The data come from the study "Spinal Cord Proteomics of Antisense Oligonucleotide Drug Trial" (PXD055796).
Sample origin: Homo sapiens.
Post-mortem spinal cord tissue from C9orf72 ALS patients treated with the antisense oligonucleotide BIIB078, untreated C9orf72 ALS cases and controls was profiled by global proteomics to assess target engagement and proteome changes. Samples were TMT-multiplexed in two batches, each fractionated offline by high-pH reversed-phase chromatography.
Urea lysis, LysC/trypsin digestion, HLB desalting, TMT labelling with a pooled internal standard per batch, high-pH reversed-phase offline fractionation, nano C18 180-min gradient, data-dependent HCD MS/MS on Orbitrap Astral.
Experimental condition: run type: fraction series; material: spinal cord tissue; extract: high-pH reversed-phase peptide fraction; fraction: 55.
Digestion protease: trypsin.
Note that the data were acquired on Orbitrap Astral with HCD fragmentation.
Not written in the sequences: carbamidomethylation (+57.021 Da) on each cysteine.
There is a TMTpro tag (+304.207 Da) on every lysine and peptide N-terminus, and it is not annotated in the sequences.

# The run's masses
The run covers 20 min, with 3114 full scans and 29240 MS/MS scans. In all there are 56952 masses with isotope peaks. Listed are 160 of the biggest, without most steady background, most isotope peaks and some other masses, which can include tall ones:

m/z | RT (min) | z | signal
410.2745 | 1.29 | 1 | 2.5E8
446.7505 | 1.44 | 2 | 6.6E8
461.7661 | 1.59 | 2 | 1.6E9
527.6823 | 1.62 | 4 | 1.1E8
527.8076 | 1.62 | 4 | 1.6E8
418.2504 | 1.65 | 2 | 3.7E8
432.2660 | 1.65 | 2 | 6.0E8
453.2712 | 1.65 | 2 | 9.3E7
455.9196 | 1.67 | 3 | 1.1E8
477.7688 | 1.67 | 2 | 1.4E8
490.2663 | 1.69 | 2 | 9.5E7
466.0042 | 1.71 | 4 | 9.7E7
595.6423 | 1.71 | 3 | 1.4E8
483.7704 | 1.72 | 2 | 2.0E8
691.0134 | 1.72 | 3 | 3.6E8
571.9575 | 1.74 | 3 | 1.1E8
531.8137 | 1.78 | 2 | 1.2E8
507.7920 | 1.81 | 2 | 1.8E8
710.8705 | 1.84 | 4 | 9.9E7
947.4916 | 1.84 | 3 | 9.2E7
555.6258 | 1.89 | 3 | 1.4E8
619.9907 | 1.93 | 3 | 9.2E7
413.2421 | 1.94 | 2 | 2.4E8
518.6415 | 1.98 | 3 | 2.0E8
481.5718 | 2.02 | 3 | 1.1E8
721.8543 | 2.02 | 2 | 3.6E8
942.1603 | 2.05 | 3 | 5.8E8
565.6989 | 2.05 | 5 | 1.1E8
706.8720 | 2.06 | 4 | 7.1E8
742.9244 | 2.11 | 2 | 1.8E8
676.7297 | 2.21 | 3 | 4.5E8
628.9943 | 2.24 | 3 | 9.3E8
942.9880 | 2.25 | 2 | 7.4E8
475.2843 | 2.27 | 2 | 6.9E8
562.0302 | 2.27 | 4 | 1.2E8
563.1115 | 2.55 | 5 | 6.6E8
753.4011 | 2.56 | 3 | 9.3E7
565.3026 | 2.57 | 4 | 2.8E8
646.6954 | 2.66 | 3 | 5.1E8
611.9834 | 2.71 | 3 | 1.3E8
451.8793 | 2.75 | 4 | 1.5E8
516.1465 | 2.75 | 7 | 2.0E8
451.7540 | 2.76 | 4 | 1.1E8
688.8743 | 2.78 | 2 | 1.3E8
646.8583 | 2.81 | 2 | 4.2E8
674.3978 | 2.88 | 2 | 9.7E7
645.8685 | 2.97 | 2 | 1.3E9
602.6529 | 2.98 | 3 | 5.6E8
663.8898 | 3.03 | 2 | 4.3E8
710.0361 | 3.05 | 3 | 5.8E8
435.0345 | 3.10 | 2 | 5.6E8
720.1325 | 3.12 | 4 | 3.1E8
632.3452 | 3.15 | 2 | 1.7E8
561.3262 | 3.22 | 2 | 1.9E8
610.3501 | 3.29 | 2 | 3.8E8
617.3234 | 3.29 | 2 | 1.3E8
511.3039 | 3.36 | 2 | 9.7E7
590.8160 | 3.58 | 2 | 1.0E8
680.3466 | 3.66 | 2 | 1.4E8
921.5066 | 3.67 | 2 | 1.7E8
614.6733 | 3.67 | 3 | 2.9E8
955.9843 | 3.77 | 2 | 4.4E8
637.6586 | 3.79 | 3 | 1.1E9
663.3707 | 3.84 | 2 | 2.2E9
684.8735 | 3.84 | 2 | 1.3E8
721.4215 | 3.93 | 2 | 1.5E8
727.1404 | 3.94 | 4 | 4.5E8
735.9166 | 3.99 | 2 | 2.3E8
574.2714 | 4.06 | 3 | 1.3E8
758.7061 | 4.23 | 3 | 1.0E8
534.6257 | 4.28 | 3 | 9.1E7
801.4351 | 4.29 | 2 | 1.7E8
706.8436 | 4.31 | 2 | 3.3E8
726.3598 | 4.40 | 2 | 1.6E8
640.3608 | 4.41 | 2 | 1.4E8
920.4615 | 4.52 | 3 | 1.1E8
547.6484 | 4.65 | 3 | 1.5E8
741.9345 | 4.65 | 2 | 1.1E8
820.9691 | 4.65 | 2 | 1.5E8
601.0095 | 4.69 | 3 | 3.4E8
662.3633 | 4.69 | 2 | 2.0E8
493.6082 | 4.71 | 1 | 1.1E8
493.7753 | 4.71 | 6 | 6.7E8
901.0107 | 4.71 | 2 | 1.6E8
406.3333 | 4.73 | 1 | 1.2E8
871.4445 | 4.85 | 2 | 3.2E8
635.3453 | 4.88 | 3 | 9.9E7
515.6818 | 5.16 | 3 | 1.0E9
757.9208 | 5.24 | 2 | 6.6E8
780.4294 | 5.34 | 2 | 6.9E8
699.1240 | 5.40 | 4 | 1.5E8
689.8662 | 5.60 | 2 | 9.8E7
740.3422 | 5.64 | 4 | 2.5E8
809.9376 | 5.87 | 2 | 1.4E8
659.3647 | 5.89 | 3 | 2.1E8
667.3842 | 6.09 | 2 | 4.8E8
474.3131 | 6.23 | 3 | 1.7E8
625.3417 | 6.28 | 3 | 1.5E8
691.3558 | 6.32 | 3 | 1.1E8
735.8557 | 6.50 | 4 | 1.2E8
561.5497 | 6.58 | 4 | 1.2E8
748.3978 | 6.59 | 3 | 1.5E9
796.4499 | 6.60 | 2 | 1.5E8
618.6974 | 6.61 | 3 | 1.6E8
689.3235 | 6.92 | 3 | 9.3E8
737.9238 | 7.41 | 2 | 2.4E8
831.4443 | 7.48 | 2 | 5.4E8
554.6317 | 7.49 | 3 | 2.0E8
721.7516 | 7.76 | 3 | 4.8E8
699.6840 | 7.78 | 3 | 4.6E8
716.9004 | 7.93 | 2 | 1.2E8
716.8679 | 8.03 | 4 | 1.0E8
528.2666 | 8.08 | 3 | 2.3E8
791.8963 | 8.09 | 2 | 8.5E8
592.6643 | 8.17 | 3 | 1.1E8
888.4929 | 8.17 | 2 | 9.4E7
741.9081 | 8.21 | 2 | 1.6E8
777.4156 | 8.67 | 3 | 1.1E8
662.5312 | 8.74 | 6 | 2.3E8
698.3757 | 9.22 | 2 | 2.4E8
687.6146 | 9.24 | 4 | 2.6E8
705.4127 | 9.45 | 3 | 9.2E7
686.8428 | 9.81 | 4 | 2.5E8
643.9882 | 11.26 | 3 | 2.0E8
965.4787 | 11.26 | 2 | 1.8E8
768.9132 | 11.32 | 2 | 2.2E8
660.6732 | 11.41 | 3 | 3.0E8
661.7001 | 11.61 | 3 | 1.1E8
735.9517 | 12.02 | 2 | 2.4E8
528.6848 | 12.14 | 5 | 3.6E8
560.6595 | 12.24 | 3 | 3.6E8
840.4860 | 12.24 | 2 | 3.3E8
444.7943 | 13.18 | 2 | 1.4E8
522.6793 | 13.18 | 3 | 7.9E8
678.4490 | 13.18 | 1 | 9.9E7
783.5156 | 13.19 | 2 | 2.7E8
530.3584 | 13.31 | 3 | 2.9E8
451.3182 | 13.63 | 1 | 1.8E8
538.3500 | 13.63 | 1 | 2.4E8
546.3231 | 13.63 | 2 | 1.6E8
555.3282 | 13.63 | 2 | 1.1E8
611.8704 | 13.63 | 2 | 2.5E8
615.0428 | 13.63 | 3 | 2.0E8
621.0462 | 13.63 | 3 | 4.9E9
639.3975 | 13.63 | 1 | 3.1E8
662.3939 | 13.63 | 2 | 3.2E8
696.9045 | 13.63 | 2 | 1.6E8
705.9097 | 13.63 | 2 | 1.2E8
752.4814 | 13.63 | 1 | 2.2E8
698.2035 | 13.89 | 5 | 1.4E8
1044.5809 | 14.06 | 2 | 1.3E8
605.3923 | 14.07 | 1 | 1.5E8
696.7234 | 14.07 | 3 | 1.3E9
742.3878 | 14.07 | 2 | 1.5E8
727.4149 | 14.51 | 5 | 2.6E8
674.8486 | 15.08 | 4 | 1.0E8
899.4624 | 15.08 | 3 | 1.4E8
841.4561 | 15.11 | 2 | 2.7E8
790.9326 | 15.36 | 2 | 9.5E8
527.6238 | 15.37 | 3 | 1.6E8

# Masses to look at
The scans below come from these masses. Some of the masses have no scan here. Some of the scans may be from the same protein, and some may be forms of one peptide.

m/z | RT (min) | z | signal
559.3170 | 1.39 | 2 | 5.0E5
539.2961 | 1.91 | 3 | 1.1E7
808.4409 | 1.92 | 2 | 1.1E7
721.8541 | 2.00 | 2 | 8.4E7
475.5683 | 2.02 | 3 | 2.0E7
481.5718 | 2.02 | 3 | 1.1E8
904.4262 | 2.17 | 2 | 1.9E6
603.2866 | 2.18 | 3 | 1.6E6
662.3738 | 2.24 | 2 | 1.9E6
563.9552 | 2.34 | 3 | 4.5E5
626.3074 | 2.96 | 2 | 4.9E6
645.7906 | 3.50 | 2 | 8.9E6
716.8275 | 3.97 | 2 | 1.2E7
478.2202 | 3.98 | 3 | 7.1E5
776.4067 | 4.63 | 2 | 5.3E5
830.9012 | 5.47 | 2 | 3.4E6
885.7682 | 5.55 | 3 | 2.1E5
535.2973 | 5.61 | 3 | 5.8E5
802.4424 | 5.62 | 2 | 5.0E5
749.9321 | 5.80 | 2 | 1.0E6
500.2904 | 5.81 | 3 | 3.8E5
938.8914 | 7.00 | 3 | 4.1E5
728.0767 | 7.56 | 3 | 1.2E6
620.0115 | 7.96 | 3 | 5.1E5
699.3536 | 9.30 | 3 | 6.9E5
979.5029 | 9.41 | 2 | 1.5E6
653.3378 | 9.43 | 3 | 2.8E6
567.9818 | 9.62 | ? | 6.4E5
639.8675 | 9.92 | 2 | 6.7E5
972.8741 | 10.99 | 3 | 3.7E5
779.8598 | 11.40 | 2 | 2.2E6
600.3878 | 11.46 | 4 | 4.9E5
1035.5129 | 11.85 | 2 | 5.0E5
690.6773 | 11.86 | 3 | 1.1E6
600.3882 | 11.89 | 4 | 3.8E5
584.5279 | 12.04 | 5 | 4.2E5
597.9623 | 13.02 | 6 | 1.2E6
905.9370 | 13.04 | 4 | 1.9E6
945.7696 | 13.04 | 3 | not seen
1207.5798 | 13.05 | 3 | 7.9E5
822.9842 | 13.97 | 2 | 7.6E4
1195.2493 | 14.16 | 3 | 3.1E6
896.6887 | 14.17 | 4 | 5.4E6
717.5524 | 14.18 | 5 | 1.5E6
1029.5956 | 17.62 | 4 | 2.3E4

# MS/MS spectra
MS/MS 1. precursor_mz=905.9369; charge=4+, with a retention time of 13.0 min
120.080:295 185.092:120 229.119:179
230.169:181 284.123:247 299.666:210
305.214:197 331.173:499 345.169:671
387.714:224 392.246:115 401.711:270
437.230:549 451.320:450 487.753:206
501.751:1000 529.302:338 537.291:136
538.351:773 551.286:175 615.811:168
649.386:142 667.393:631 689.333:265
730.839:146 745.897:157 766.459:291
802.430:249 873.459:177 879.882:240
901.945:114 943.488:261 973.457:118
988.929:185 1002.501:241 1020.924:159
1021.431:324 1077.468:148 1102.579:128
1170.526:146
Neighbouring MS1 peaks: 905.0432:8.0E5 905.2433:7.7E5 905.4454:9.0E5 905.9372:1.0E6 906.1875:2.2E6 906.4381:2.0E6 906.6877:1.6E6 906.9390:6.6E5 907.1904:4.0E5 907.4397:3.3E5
Best candidate: SHCIAEVENDEM(+15.99)PADLPSLAADFVESK and a sodium ion in place of a proton (+21.982 Da), position not fixed by the fragments
Certainty: 80%
Competing matches: SHCIAEVENDEMP(+15.99)ADLPSLAADFVESK and a sodium ion in place of a proton (+21.982 Da), position not fixed by the fragments (10%)
These differ only in where the modification sits.
Labelled peaks for the first candidate: 451.32 y1 | 538.35 y2 | 667.39 y3 | 766.46 y4 | 943.49 y15++ | 392.25 b1 | 529.30 b2 | 689.33 b3 | 345.17 b3++ | 401.71 b4++ | 873.46 b5 | 437.23 b5++ | 1002.50 b6 | 501.75 b6++ | 551.29 b7++ | 615.81 b8++ | 1020.92 b15++ | 1077.47 b16++ | 649.39 y3-H2O | 185.09 internal PS | 229.12 internal EV | 120.08 immonium F | 305.21 whole tag | 1021.43 b15++ 13C

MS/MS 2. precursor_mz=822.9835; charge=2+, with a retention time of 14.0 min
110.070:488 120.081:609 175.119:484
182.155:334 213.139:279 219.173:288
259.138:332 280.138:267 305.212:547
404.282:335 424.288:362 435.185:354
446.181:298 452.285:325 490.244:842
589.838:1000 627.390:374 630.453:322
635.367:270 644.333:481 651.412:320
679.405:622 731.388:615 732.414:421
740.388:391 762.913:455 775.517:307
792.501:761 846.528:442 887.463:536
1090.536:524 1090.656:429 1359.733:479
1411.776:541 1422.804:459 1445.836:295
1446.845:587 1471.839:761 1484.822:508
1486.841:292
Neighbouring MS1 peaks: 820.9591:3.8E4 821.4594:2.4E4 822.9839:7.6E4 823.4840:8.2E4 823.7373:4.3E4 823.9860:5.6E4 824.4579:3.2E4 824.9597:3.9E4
Best candidate: FNILILYSTTR
Certainty: 98%
Labelled peaks: 175.12 y1 | 740.39 y6 | 452.29 b1 | 679.41 b3 | 792.50 b4 | 259.14 y2-NH3 | 424.29 a1 | 651.41 a3 | 120.08 immonium F

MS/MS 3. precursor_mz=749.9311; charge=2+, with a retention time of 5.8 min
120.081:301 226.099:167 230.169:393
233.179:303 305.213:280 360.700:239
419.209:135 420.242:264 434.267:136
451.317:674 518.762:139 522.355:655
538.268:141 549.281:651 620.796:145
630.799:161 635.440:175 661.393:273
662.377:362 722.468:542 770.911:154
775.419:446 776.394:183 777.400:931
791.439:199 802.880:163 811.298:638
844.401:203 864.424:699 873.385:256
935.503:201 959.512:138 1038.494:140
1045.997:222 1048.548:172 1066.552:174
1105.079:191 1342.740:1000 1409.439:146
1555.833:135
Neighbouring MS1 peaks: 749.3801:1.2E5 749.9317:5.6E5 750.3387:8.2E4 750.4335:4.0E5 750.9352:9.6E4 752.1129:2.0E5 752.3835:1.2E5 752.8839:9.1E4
Best candidate: DELDSIAK
Certainty: 99%
Labelled peaks: 451.32 y1 | 522.36 y2 | 635.44 y3 | 722.47 y4 | 420.24 b1 | 549.28 b2 | 662.38 b3 | 777.40 b4 | 864.42 b5 | 1048.55 b7 | 959.51 b6-H2O | 305.21 whole tag

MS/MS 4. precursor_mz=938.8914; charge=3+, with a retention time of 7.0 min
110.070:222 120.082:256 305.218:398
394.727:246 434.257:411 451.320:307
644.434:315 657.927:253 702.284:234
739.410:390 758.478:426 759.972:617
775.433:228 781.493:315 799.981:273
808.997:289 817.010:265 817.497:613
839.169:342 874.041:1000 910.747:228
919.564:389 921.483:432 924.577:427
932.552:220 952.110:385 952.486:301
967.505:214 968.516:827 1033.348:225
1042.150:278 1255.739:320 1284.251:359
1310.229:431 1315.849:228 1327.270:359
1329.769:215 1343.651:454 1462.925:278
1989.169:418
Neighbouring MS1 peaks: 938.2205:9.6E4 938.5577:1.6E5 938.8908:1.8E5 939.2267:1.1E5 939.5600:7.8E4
Best candidate: RPNKPLFTALVTQCQK with an M+1 precursor
Certainty: 90%
Labelled peaks: 451.32 y1 | 739.41 y3 | 968.52 y5 | 657.93 b6++ | 817.50 b9++ | 874.04 b10++ | 809.00 b9-NH3++ | 932.55 p-H2O+++ | 120.08 immonium F

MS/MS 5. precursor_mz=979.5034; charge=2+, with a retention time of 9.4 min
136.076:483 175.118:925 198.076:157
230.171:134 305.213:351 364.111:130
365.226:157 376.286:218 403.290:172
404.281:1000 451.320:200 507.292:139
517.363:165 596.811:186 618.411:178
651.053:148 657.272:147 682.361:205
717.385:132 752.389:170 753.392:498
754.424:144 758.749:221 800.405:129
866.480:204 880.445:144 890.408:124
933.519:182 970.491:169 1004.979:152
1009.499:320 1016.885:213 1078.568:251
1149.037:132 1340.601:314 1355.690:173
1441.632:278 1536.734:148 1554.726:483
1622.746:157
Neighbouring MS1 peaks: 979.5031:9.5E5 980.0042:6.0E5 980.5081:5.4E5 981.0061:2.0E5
Best candidate: VLTSEDEYNLLSDR
Certainty: 99%
Labelled peaks: 175.12 y1 | 717.39 y6 | 880.45 y7 | 1009.50 y8 | 1340.60 y11 | 1441.63 y12 | 1554.73 y13 | 404.28 b1 | 517.36 b2 | 618.41 b3 | 1078.57 b7 | 1355.69 b9 | 1536.73 y13-H2O | 376.29 a1 | 970.49 p-H2O++ | 136.08 immonium Y | 305.21 whole tag

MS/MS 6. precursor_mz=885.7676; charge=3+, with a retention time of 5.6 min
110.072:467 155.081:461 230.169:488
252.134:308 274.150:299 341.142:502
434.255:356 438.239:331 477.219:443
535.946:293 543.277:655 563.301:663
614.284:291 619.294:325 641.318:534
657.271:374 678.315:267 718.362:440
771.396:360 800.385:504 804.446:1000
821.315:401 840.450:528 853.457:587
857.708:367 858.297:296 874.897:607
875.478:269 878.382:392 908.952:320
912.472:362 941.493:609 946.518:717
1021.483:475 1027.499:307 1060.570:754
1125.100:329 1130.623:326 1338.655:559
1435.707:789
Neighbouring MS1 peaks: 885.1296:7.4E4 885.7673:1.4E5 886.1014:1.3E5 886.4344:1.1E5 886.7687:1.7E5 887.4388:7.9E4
Best candidate: EELQAAGGCPGPAGDTLLHCAAR
Certainty: 99%
Labelled peaks: 477.22 y4 | 614.28 y5 | 840.45 y7 | 941.49 y8 | 641.32 y12++ | 1338.66 y13 | 1435.71 y14 | 718.36 y14++ | 434.26 b1 | 563.30 b2 | 804.45 b4 | 875.48 b5 | 946.52 b6 | 1060.57 b8 | 155.08 internal PG | 252.13 internal PGP | 110.07 immonium H

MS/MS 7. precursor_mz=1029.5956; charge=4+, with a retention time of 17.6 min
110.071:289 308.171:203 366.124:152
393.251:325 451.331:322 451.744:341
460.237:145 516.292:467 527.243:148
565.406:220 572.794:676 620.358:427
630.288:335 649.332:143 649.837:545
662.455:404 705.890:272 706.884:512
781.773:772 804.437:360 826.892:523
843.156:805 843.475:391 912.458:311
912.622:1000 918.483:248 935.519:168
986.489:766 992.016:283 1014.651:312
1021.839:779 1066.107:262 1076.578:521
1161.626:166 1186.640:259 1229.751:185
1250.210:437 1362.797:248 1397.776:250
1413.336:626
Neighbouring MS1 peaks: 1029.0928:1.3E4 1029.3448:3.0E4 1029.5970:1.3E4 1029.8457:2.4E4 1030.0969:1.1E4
Best candidate: no confident match

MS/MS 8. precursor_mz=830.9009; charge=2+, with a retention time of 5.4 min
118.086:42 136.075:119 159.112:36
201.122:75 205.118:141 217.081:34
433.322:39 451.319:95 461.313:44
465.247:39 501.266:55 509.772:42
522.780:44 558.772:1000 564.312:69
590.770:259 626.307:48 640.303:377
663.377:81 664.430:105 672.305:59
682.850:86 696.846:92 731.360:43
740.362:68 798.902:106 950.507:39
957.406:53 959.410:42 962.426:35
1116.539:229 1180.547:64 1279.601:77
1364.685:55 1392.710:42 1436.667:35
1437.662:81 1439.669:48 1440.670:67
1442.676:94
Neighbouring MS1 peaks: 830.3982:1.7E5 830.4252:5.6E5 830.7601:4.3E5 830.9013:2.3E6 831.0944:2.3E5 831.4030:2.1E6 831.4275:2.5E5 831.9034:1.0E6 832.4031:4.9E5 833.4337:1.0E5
Best candidate: RM(+15.99)PCAEDYLSV
Certainty: 70%
Competing matches: RMP(+15.99)CAEDYLSV (25%)
These differ only in where the modification sits.
Labelled peaks for the first candidate: 118.09 y1 | 205.12 y2 | 461.31 b1 | 1180.55 b7 | 590.77 b7++ | 672.31 b8++ | 1116.54 b7-CH4SO | 1279.60 b8-CH4SO | 1439.67 b9-NH3 | 433.32 a1 | 798.90 p-CH4SO++ | 136.08 immonium Y | 1440.67 b9-NH3 13C

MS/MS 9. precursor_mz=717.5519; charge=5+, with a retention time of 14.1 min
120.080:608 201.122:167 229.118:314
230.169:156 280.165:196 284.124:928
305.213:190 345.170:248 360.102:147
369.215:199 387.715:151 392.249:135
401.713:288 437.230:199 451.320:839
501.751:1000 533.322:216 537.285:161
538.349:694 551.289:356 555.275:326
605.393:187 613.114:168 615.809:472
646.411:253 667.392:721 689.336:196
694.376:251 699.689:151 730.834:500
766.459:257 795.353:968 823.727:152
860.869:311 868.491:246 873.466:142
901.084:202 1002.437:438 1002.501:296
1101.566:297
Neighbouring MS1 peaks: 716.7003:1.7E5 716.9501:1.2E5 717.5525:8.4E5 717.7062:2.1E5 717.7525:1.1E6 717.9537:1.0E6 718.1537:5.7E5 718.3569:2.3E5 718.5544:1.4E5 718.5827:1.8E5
Best candidate: SHCIAEVEN(+0.98)DEMPADLPSLAADFVESK
Certainty: 95%
Labelled peaks: 451.32 y1 | 538.35 y2 | 667.39 y3 | 766.46 y4 | 392.25 b1 | 689.34 b3 | 345.17 b3++ | 401.71 b4++ | 873.47 b5 | 437.23 b5++ | 1002.50 b6 | 501.75 b6++ | 1101.57 b7 | 551.29 b7++ | 615.81 b8++ | 730.83 b10++ | 795.35 b11++ | 860.87 b12++ | 1002.44 b15++ | 201.12 internal SL | 229.12 internal EV | 284.12 internal PAD | 360.10 internal EN(+0.98)D | 369.22 internal PSLA | 555.28 internal PSLAAD | 120.08 immonium F | 305.21 whole tag

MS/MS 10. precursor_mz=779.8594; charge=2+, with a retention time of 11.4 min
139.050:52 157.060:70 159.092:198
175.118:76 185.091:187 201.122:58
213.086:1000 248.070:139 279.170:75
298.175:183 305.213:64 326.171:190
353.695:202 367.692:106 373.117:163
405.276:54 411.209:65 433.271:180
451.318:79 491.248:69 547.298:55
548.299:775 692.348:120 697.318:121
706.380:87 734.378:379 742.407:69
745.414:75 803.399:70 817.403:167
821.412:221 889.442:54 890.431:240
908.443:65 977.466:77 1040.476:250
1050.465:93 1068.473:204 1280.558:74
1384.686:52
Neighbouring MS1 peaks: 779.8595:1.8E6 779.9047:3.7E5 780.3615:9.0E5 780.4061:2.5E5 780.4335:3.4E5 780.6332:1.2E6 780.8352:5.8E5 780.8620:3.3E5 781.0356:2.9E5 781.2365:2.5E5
Best candidate: QDWSSCPDIF
Certainty: 99%
Labelled peaks: 279.17 y2 | 491.25 y4 | 433.27 b1 | 548.30 b2 | 734.38 b3 | 821.41 b4 | 908.44 b5 | 1068.47 b6 | 1280.56 b8 | 803.40 b4-H2O | 890.43 b5-H2O | 1050.47 b6-H2O | 405.28 a1 | 706.38 a3 | 1040.48 a6 | 185.09 internal PD-CO | 213.09 internal PD | 248.07 internal SC | 326.17 internal PDI | 373.12 internal CPD | 159.09 immonium W | 305.21 whole tag

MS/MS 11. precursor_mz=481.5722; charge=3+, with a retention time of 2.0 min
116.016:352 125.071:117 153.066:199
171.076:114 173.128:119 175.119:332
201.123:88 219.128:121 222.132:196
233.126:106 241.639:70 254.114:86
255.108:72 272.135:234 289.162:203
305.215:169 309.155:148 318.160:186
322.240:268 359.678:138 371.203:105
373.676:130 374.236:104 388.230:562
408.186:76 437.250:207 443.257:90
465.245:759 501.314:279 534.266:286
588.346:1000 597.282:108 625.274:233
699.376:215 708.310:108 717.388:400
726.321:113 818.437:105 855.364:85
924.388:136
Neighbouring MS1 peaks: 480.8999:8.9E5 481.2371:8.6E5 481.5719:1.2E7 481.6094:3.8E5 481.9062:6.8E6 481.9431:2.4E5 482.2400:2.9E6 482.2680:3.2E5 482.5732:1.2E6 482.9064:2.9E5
Best candidate: CCTESLVNR
Certainty: 99%
Labelled peaks: 175.12 y1 | 289.16 y2 | 388.23 y3 | 501.31 y4 | 588.35 y5 | 717.39 y6 | 818.44 y7 | 465.25 b1 | 625.27 b2 | 726.32 b3 | 855.36 b4 | 272.14 y2-NH3 | 371.20 y3-NH3 | 699.38 y6-H2O | 708.31 b3-H2O | 924.39 b5-H2O | 437.25 a1 | 597.28 a2 | 173.13 internal SL-CO | 201.12 internal SL | 305.22 whole tag

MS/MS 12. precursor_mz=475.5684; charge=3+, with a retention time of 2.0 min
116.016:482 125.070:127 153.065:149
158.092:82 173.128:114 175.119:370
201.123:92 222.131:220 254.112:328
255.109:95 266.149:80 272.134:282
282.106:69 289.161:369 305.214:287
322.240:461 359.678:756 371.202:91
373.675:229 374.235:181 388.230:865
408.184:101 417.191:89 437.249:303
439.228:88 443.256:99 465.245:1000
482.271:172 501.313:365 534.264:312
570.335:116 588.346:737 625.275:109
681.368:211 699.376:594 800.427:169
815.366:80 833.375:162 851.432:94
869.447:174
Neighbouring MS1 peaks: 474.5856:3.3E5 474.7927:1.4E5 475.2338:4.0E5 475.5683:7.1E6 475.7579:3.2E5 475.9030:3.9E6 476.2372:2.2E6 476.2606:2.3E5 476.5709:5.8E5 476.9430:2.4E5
Relative to scan 11, the neutral mass is about 18.01 Da lighter. Recurring here: scan 11's b1, b2, y1, y2, y3, y4 and y5. Shifted by that mass: that scan's y6 to 699.38, y7 to 800.43.
Best candidate: CCTE(-18.01)SLVNR
Certainty: 85%
Competing matches: something unlisted (15%)
Labelled peaks: 175.12 y1 | 289.16 y2 | 388.23 y3 | 501.31 y4 | 588.35 y5 | 699.38 y6 | 800.43 y7 | 465.25 b1 | 625.28 b2 | 158.09 y1-NH3 | 272.13 y2-NH3 | 371.20 y3-NH3 | 570.34 y5-H2O | 681.37 y6-H2O | 437.25 a1 | 173.13 internal SL-CO | 201.12 internal SL | 305.21 whole tag

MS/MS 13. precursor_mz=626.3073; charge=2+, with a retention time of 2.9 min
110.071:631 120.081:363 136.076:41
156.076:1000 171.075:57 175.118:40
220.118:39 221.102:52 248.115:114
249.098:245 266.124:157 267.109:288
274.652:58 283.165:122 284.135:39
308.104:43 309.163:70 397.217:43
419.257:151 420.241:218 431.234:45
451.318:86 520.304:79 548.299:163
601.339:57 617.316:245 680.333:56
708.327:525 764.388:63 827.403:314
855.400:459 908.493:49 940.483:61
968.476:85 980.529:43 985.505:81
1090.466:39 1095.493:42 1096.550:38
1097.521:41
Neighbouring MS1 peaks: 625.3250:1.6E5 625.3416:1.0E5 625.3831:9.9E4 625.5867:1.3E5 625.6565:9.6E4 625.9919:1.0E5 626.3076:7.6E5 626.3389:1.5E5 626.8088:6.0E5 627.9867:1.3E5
Best candidate: NECFLQH
Certainty: 99%
Labelled peaks: 156.08 y1 | 284.14 y2 | 397.22 y3 | 419.26 b1 | 548.30 b2 | 708.33 b3 | 855.40 b4 | 968.48 b5 | 1096.55 b6 | 266.12 y2-H2O | 267.11 y2-NH3 | 520.30 a2 | 680.33 a3 | 827.40 a4 | 940.48 a5 | 308.10 internal CF | 110.07 immonium H | 120.08 immonium F

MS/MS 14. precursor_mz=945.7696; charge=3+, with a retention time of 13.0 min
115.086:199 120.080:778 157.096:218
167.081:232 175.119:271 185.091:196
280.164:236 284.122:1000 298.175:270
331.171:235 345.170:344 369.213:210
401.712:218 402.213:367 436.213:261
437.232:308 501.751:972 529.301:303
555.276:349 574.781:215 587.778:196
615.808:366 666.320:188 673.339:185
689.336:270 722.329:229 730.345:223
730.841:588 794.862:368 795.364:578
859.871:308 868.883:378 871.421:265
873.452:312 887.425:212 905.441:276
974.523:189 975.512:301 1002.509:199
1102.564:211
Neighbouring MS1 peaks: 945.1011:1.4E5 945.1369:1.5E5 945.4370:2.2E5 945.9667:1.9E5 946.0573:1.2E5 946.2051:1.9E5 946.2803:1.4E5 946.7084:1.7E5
Against scan 9, this peptide measures about 748.44 Da lighter. Recurring here: that scan's b3, b3++, b4++, b5, b5++, b6, b6++ and b8++.
Best candidate: SHCIAEVENDEMPADLPSLAADF
Certainty: 65%
Competing matches: something unlisted (35%)
Labelled peaks: 529.30 b2 | 689.34 b3 | 345.17 b3++ | 401.71 b4++ | 873.45 b5 | 437.23 b5++ | 1002.51 b6 | 501.75 b6++ | 615.81 b8++ | 730.35 b10++ | 794.86 b11++ | 280.16 internal LPS-H2O | 284.12 internal PAD | 298.18 internal LPS | 369.21 internal PSLA | 555.28 internal PSLAAD | 120.08 immonium F | 795.36 b11++ 13C

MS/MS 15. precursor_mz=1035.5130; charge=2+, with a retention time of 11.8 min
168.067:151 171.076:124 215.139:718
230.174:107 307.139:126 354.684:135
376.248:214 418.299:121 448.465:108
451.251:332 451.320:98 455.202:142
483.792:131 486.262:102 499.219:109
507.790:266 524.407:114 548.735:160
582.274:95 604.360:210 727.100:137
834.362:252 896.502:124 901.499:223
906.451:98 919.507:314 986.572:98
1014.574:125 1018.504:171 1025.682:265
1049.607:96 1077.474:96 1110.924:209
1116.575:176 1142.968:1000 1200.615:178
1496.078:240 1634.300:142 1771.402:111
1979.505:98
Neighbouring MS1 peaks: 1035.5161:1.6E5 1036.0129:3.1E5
Best candidate: ADLVESLCSESTATSPV
Certainty: 90%
Labelled peaks: 215.14 y2 | 376.25 b1 | 604.36 b3 | 919.51 b6 | 901.50 b6-H2O | 1014.57 b7-H2O

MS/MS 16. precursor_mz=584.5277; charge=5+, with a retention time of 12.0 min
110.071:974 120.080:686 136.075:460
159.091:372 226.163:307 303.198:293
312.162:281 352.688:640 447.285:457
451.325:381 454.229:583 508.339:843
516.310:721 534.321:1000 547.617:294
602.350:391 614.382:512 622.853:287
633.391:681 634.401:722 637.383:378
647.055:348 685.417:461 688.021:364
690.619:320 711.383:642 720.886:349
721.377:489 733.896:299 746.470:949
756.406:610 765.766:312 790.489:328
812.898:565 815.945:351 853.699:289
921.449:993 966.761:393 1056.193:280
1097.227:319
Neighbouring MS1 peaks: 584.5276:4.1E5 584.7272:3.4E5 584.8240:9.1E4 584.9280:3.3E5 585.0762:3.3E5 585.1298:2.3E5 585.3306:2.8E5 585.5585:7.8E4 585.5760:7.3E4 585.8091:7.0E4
Best candidate: AASVLLYSLWAHTELHHAYK
Certainty: 90%
Labelled peaks: 451.33 y1 | 226.16 y1++ | 614.38 y2 | 685.42 y3 | 447.29 b2 | 534.32 b3 | 633.39 b4 | 746.47 b5 | 711.38 y9-H2O++ | 516.31 b3-H2O | 110.07 immonium H | 136.08 immonium Y | 159.09 immonium W

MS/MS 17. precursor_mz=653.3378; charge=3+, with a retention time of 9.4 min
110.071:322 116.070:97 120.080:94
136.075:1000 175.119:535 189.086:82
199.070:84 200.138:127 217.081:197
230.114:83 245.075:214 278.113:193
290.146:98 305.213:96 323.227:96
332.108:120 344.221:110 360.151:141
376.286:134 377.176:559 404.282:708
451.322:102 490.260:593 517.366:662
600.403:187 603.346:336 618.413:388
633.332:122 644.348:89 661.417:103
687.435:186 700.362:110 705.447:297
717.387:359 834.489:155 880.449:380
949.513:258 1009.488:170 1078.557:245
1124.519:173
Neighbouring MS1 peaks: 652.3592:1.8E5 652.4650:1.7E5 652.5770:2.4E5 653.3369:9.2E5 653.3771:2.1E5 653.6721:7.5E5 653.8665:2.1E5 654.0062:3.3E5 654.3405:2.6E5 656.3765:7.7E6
Same neutral mass as scan 5, in a different charge state and at about the same time. Shared peaks include that scan's b1, b2, b3, b7, y1, y6, y7 and y8.
Best candidate: VLTSEDEYNLLSDR
Certainty: 99%
Labelled peaks: 175.12 y1 | 290.15 y2 | 377.18 y3 | 490.26 y4 | 603.35 y5 | 717.39 y6 | 880.45 y7 | 1009.49 y8 | 1124.52 y9 | 404.28 b1 | 517.37 b2 | 618.41 b3 | 705.45 b4 | 834.49 b5 | 949.51 b6 | 1078.56 b7 | 360.15 y3-NH3 | 700.36 y6-NH3 | 600.40 b3-H2O | 687.44 b4-H2O | 376.29 a1 | 189.09 internal TS | 199.07 internal SE-H2O | 217.08 internal SE | 245.08 internal ED | 278.11 internal YN | 332.11 internal SED | 136.08 immonium Y | 305.21 whole tag

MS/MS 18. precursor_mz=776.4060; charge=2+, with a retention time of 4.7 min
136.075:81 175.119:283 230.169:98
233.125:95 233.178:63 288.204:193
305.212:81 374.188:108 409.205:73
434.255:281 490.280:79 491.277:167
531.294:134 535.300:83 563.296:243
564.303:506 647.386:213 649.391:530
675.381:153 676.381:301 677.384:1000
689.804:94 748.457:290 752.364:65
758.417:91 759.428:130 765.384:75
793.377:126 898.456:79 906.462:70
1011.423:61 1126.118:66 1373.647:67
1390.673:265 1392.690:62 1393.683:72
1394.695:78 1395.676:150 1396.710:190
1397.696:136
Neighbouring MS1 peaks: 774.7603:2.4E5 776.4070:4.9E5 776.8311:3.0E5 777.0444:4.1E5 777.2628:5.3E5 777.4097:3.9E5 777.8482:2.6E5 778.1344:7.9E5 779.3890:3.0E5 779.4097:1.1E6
Best candidate: D(-18.01)GNGYISAAELR
Certainty: 35%
Competing matches: something unlisted (65%)
Labelled peaks: 175.12 y1 | 288.20 y2 | 759.43 y7 | 793.38 b5 | 906.46 b6 | 765.38 a5 | 136.08 immonium Y | 305.21 whole tag

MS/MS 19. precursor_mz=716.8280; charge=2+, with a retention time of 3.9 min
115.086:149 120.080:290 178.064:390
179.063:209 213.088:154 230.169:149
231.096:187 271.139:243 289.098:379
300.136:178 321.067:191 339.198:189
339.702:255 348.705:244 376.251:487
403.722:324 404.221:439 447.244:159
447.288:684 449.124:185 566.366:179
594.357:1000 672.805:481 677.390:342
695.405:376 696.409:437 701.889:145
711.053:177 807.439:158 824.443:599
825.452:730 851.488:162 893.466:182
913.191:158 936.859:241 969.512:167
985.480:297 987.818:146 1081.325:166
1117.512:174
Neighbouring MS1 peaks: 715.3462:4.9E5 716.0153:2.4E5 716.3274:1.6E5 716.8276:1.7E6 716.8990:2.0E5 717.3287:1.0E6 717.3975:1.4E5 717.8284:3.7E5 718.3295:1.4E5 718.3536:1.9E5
Best candidate: AAFTECCQAA
Certainty: 98%
Labelled peaks: 376.25 b1 | 447.29 b2 | 594.36 b3 | 695.41 b4 | 824.44 b5 | 271.14 y3-H2O | 677.39 b4-H2O | 566.37 a3 | 449.12 internal CCQ | 120.08 immonium F

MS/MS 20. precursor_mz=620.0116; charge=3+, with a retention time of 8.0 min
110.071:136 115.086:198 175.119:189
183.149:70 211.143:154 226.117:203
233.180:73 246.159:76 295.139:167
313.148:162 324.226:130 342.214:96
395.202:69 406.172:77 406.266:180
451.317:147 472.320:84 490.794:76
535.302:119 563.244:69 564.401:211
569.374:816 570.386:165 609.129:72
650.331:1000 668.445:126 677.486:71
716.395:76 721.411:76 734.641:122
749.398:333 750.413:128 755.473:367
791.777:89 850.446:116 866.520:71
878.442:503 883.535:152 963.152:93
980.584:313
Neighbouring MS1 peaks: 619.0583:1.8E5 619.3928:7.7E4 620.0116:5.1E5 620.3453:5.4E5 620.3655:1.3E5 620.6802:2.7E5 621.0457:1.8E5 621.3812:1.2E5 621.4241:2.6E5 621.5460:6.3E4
Best candidate: TEDVEPQSVPLLAR
Certainty: 99%
Labelled peaks: 175.12 y1 | 246.16 y2 | 472.32 y4 | 569.37 y5 | 668.45 y6 | 755.47 y7 | 883.54 y8 | 980.58 y9 | 490.79 y9++ | 406.27 b1 | 535.30 b2 | 650.33 b3 | 749.40 b4 | 878.44 b5 | 342.21 y3-NH3 | 866.52 y8-NH3 | 850.45 a5 | 183.15 internal PL-CO | 211.14 internal PL | 226.12 internal PQ | 295.14 internal PQS-H2O | 313.15 internal PQS | 324.23 internal PLL

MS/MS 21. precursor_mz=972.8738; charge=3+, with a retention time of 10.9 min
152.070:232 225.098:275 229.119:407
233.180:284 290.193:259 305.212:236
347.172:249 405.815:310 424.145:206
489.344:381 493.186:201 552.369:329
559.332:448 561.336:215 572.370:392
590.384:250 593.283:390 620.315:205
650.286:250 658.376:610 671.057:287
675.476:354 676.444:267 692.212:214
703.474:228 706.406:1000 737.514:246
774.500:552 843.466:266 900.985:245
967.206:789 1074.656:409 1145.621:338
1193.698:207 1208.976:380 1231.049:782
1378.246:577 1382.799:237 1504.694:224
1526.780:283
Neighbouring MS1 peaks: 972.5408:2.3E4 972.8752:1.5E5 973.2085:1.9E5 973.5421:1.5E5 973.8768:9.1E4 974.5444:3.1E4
Best candidate: no confident match

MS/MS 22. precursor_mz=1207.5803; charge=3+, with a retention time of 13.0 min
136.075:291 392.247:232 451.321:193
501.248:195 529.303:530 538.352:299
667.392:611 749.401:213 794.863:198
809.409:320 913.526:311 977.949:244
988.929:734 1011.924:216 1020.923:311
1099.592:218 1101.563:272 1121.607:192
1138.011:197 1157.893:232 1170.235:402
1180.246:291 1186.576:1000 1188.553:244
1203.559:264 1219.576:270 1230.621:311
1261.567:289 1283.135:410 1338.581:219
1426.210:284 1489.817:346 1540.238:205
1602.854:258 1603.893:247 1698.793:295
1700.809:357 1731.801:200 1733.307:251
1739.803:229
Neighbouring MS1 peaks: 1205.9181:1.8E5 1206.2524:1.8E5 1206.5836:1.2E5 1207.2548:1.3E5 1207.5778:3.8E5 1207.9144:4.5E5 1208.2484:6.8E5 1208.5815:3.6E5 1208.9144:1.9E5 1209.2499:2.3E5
Best candidate: SHCIAEVENDEM(+15.99)PADLPSLAADFVESK with a sodium ion in place of a proton (+21.982 Da) (unlocalised)
Certainty: 30%
Competing matches: SHCIAEVENDEMP(+15.99)ADLPSLAADFVESK, carrying a sodium ion in place of a proton (+21.982 Da) at an undetermined site (10%); something unlisted (60%)
These differ only in where the modification sits.
Labelled peaks for the first candidate: 451.32 y1 | 538.35 y2 | 667.39 y3 | 913.53 y5 | 1099.59 y7 | 392.25 b1 | 529.30 b2 | 1101.56 b7 | 1230.62 b8 | 794.86 b11++ | 1020.92 b15++ | 1261.57 b20++ | 1011.92 b15-H2O++

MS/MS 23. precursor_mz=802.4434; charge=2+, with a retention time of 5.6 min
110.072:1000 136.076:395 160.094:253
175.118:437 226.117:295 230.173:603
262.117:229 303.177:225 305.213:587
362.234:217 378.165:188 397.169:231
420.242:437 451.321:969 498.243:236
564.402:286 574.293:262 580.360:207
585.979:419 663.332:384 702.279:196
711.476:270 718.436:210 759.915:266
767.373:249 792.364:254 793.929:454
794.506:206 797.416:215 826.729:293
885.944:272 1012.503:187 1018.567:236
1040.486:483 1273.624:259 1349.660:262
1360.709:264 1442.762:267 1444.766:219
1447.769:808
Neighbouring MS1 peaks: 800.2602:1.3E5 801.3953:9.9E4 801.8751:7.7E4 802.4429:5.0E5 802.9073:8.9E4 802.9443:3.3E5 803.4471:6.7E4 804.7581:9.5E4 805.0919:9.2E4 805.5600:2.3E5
Best candidate: DNEETFLK
Certainty: 99%
Labelled peaks: 451.32 y1 | 564.40 y2 | 711.48 y3 | 420.24 b1 | 663.33 b3 | 792.36 b4 | 1040.49 b6 | 794.51 y4-H2O | 793.93 p-NH3++ | 378.17 internal ETF | 305.21 whole tag

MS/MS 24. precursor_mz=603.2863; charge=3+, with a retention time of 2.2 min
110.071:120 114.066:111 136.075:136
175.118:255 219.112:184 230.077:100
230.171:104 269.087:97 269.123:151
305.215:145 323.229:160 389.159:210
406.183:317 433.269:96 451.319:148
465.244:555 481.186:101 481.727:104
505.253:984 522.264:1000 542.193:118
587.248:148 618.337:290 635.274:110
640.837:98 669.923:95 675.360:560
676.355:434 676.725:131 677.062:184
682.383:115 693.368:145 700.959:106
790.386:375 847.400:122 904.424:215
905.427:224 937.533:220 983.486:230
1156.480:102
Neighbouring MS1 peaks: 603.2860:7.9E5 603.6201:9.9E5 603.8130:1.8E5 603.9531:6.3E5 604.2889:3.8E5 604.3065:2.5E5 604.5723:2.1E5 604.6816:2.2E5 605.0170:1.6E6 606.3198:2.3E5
Best candidate: CGPGNNGGDGLVCAR
Certainty: 99%
Labelled peaks: 175.12 y1 | 406.18 y3 | 505.25 y4 | 618.34 y5 | 675.36 y6 | 847.40 y8 | 465.24 b1 | 522.26 b2 | 790.39 b5 | 904.42 b6 | 389.16 y3-NH3 | 230.08 internal GGD | 269.12 internal PGN | 305.22 whole tag | 905.43 b6 13C

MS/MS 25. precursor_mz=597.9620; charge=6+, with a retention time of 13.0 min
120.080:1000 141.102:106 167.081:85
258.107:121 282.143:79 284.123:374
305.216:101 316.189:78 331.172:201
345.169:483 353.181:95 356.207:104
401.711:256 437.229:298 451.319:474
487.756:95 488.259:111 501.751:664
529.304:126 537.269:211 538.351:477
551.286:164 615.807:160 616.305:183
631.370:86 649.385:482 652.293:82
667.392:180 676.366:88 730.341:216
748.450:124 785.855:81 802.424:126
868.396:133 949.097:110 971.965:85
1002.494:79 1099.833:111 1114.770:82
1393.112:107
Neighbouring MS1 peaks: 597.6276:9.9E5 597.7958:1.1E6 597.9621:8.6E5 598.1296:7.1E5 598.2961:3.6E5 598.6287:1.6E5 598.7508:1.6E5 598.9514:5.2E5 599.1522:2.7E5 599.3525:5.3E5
Compared with scan 9, the neutral mass is about 0.99 Da lighter. The peaks in common include that scan's b5++, b6, b6++, b7++, b8++, y1, y2 and y3. Moved by the same mass, divided by the ion's charge: that scan's b10++ to 730.34.
Best candidate: SHCIAEVENDEMPADLPSLAADFVESK
Certainty: 90%
Labelled peaks: 451.32 y1 | 538.35 y2 | 667.39 y3 | 529.30 b2 | 345.17 b3++ | 802.42 b4 | 401.71 b4++ | 437.23 b5++ | 1002.49 b6 | 501.75 b6++ | 551.29 b7++ | 615.81 b8++ | 730.34 b10++ | 649.39 y3-H2O | 748.45 y4-H2O | 785.86 b11-H2O++ | 258.11 internal AAD | 284.12 internal PAD | 120.08 immonium F | 616.31 b8++ 13C

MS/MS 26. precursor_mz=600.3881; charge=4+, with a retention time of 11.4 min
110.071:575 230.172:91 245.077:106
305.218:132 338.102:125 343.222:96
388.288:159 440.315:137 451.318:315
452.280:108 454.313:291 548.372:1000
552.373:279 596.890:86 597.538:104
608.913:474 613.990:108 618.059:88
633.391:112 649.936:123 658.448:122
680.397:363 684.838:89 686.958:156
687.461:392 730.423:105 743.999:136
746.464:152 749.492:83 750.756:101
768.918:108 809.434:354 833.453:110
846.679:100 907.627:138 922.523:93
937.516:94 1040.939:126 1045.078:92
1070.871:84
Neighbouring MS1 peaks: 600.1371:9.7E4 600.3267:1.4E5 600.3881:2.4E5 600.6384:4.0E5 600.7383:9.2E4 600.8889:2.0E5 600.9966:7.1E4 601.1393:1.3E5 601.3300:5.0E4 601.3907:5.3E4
Best candidate: KGIPVLVGLLDHPK
Certainty: 99%
Labelled peaks: 451.32 y1 | 548.37 y2 | 343.22 y3++ | 746.46 y11++ | 907.63 b3 | 454.31 b3++ | 552.37 b5++ | 608.91 b6++ | 658.45 b7++ | 686.96 b8++ | 649.94 b7-NH3++ | 110.07 immonium H

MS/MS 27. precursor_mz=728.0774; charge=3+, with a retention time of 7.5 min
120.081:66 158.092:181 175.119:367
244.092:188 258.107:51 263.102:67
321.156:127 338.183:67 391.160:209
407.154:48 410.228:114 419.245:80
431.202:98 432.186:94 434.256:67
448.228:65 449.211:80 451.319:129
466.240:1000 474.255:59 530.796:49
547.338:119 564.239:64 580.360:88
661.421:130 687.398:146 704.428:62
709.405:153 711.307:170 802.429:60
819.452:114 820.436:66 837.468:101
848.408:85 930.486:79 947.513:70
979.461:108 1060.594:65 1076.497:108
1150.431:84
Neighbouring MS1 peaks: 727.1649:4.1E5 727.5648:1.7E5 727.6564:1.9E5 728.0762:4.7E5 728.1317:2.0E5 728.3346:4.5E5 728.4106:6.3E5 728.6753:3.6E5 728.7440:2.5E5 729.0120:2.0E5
Best candidate: ELR(+0.98)DQIVSVQEEK
Certainty: 90%
Labelled peaks: 451.32 y1 | 580.36 y2 | 709.41 y3 | 837.47 y4 | 434.26 b1 | 547.34 b2 | 704.43 b3 | 819.45 b4 | 410.23 b4++ | 947.51 b5 | 474.26 b5++ | 1060.59 b6 | 530.80 b6++ | 820.44 y4-NH3 | 687.40 b3-NH3 | 802.43 b4-NH3 | 930.49 b5-NH3

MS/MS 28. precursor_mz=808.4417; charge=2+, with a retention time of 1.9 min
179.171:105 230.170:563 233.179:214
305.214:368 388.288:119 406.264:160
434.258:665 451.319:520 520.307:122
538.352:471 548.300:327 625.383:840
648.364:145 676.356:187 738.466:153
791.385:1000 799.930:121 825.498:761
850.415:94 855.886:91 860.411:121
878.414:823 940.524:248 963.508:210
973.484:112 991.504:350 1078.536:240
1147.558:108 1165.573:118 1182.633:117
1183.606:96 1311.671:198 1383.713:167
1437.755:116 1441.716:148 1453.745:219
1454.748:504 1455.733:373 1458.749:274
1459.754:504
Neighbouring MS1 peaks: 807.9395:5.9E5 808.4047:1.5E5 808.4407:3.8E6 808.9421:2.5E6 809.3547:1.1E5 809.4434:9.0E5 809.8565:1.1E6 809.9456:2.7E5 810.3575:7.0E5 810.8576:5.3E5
Best candidate: ENQDSISSK
Certainty: 99%
Labelled peaks: 451.32 y1 | 538.35 y2 | 625.38 y3 | 738.47 y4 | 825.50 y5 | 940.52 y6 | 1182.63 y8 | 434.26 b1 | 548.30 b2 | 676.36 b3 | 791.39 b4 | 878.41 b5 | 991.50 b6 | 1078.54 b7 | 1165.57 b8 | 860.41 b5-H2O | 973.48 b6-H2O | 1147.56 b8-H2O | 406.26 a1 | 520.31 a2 | 648.36 a3 | 963.51 a6 | 799.93 p-NH3++ | 305.21 whole tag

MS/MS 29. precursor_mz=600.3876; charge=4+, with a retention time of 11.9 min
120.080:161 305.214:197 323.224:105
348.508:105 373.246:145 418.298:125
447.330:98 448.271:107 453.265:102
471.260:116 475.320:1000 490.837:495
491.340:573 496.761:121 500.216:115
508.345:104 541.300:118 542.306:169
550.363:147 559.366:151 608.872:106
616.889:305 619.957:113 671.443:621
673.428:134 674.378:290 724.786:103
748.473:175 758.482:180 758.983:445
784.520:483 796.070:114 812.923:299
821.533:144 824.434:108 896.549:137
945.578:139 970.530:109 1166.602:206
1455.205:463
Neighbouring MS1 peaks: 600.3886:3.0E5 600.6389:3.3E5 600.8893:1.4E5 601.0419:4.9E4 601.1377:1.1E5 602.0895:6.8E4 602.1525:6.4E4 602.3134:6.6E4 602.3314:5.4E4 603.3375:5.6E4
Best candidate: GIPVLVGLLDHPKK
Certainty: 98%
Labelled peaks: 490.84 y3++ | 559.37 y4++ | 373.25 y4+++ | 616.89 y5++ | 673.43 y6++ | 758.48 y8++ | 475.32 b2 | 671.44 b4 | 784.52 b5 | 447.33 a2 | 305.21 whole tag | 491.34 y3++ 13C

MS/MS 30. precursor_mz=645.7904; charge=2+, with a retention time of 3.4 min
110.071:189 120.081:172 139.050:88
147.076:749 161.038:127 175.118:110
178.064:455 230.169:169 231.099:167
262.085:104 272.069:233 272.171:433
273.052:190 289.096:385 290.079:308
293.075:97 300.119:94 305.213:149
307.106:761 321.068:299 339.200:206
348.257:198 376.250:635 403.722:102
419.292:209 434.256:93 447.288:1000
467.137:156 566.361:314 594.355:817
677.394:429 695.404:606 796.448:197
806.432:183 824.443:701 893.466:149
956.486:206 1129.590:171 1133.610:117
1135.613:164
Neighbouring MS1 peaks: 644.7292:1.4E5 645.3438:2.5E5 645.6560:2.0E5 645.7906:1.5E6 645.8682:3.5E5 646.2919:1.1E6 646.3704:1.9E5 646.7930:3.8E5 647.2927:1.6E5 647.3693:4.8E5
Compared with scan 19, this peptide measures about 142.08 Da lighter. The peaks in common include that scan's b1, b2, b3, b4 and b5.
Best candidate: AAFTECCQ
Certainty: 99%
Labelled peaks: 147.08 y1 | 307.11 y2 | 467.14 y3 | 376.25 b1 | 447.29 b2 | 594.36 b3 | 695.40 b4 | 824.44 b5 | 289.10 y2-H2O | 290.08 y2-NH3 | 677.39 b4-H2O | 806.43 b5-H2O | 348.26 a1 | 419.29 a2 | 566.36 a3 | 796.45 a5 | 293.08 internal CC-CO | 321.07 internal CC | 120.08 immonium F | 305.21 whole tag

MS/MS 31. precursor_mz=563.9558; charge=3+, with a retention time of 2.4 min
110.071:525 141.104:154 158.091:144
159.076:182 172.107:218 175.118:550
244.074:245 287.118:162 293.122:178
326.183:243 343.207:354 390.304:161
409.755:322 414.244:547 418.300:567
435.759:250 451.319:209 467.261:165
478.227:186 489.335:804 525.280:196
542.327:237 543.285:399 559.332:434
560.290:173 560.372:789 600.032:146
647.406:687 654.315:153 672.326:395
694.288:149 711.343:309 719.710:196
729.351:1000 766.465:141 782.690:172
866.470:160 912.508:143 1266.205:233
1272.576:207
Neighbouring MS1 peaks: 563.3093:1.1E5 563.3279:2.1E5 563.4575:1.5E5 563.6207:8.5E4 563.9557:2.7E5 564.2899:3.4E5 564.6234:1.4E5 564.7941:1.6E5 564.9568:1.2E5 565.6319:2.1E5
Best candidate: no reliable match

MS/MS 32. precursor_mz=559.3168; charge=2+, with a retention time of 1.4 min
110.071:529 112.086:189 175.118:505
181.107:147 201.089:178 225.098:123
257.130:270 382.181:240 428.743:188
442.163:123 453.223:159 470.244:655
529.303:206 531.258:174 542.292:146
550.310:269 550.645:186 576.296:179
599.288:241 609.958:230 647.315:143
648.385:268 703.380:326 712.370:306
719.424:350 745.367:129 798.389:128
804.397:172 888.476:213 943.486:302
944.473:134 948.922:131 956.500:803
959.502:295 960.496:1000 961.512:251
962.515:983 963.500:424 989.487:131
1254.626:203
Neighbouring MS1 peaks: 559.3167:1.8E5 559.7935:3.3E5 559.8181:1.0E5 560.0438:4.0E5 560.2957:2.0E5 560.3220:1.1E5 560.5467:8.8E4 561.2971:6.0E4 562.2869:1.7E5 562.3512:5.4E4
Best candidate: TIEAHSR
Certainty: 99%
Labelled peaks: 175.12 y1 | 470.24 y4 | 599.29 y5 | 712.37 y6 | 648.39 b3 | 719.42 b4 | 428.74 b5++ | 382.18 y3-NH3 | 453.22 y4-NH3 | 550.31 p-H2O++ | 110.07 immonium H | 112.09 immonium R-NH3

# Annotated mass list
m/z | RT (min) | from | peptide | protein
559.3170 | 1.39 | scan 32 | TIEAHSR | DPYSL2
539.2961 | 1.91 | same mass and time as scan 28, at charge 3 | ENQDSISSK | ALB
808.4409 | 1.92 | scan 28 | ENQDSISSK | ALB
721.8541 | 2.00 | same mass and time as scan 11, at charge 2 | CCTESLVNR | ALB
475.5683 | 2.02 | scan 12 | CCTE(-18.01)SLVNR | ALB
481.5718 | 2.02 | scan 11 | CCTESLVNR | ALB
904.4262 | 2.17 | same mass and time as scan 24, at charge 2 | CGPGNNGGDGLVCAR | NAXE
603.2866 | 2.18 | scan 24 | CGPGNNGGDGLVCAR | NAXE
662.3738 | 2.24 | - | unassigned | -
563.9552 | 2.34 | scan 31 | unassigned | -
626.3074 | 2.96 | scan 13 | NECFLQH | ALB
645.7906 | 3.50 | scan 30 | AAFTECCQ | ALB
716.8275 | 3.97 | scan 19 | AAFTECCQAA | ALB
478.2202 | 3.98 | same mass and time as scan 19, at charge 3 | AAFTECCQAA | ALB
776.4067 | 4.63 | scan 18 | D(-18.01)GNGYISAAELR (only a guess) | CALM1, if the peptide is right
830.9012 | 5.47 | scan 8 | RM(+15.99)PCAEDYLSV (site uncertain) | ALB
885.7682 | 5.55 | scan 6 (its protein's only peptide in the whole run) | EELQAAGGCPGPAGDTLLHCAAR | ANKRD16 (rests on one peptide)
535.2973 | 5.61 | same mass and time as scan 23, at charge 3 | DNEETFLK | ALB
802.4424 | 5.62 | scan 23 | DNEETFLK | ALB
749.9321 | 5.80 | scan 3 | DELDSIAK | VCP
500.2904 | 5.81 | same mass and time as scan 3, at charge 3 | DELDSIAK | VCP
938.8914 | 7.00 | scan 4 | RPNKPLFTALVTQCQK with an M+1 precursor | NAXE
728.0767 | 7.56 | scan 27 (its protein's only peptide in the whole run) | ELR(+0.98)DQIVSVQEEK | SHTN1 (rests on one peptide)
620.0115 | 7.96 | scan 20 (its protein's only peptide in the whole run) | TEDVEPQSVPLLAR | PTPRA (rests on one peptide)
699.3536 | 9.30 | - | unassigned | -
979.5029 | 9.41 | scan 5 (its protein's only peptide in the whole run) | VLTSEDEYNLLSDR | NIBAN1 (rests on one peptide)
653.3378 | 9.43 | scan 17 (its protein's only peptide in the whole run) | VLTSEDEYNLLSDR | NIBAN1 (rests on one peptide)
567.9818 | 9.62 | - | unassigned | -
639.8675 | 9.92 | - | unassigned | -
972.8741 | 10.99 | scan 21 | unassigned | -
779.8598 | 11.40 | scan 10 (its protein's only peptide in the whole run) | QDWSSCPDIF | OSBP (rests on one peptide)
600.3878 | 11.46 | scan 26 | KGIPVLVGLLDHPK | CTNND1
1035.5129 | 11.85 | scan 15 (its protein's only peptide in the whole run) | ADLVESLCSESTATSPV | NGFR (rests on one peptide)
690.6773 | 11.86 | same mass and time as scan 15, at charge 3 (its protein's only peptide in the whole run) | ADLVESLCSESTATSPV | NGFR (rests on one peptide)
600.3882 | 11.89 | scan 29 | GIPVLVGLLDHPKK | CTNND1
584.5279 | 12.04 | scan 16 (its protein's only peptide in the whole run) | AASVLLYSLWAHTELHHAYK | PKP2 (rests on one peptide)
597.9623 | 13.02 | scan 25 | SHCIAEVENDEMPADLPSLAADFVESK | ALB
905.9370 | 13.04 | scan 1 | SHCIAEVENDEM(+15.99)PADLPSLAADFVESK with a sodium ion in place of a proton (+21.982 Da) (unlocalised) (site uncertain) | ALB
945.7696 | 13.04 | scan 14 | SHCIAEVENDEMPADLPSLAADF (uncertain) | ALB, if the peptide is right
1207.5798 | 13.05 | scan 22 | SHCIAEVENDEM(+15.99)PADLPSLAADFVESK + a sodium ion in place of a proton (+21.982 Da) (site open) (only a guess) | ALB, if the peptide is right
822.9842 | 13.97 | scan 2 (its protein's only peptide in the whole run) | FNILILYSTTR | FBXO4 (rests on one peptide)
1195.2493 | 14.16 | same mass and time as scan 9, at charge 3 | SHCIAEVEN(+0.98)DEMPADLPSLAADFVESK | ALB
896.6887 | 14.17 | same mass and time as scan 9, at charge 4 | SHCIAEVEN(+0.98)DEMPADLPSLAADFVESK | ALB
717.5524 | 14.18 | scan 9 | SHCIAEVEN(+0.98)DEMPADLPSLAADFVESK | ALB
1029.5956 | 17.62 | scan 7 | unassigned | -

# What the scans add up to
- Scans 1, 8, 9, 11, 12, 13, 19, 23, 25, 28 and 30: 8 peptides of Albumin (ALB, P02768). These scans cover residues 123-129, 153-160, 187-196, 290-298, 311-337, 469-479 and 500-508 of its 609 residues. Scans 14 and 22 may belong here too.
- Scans 4 and 24: 2 peptides of NAD(P)H-hydrate epimerase (NAXE, Q8NCW5). These scans cover residues 115-129 and 145-160 of its 288 residues.
- Scans 26 and 29: 2 peptides of Catenin delta-1 (CTNND1, O60716). These scans cover residues 408-422 of its 968 residues.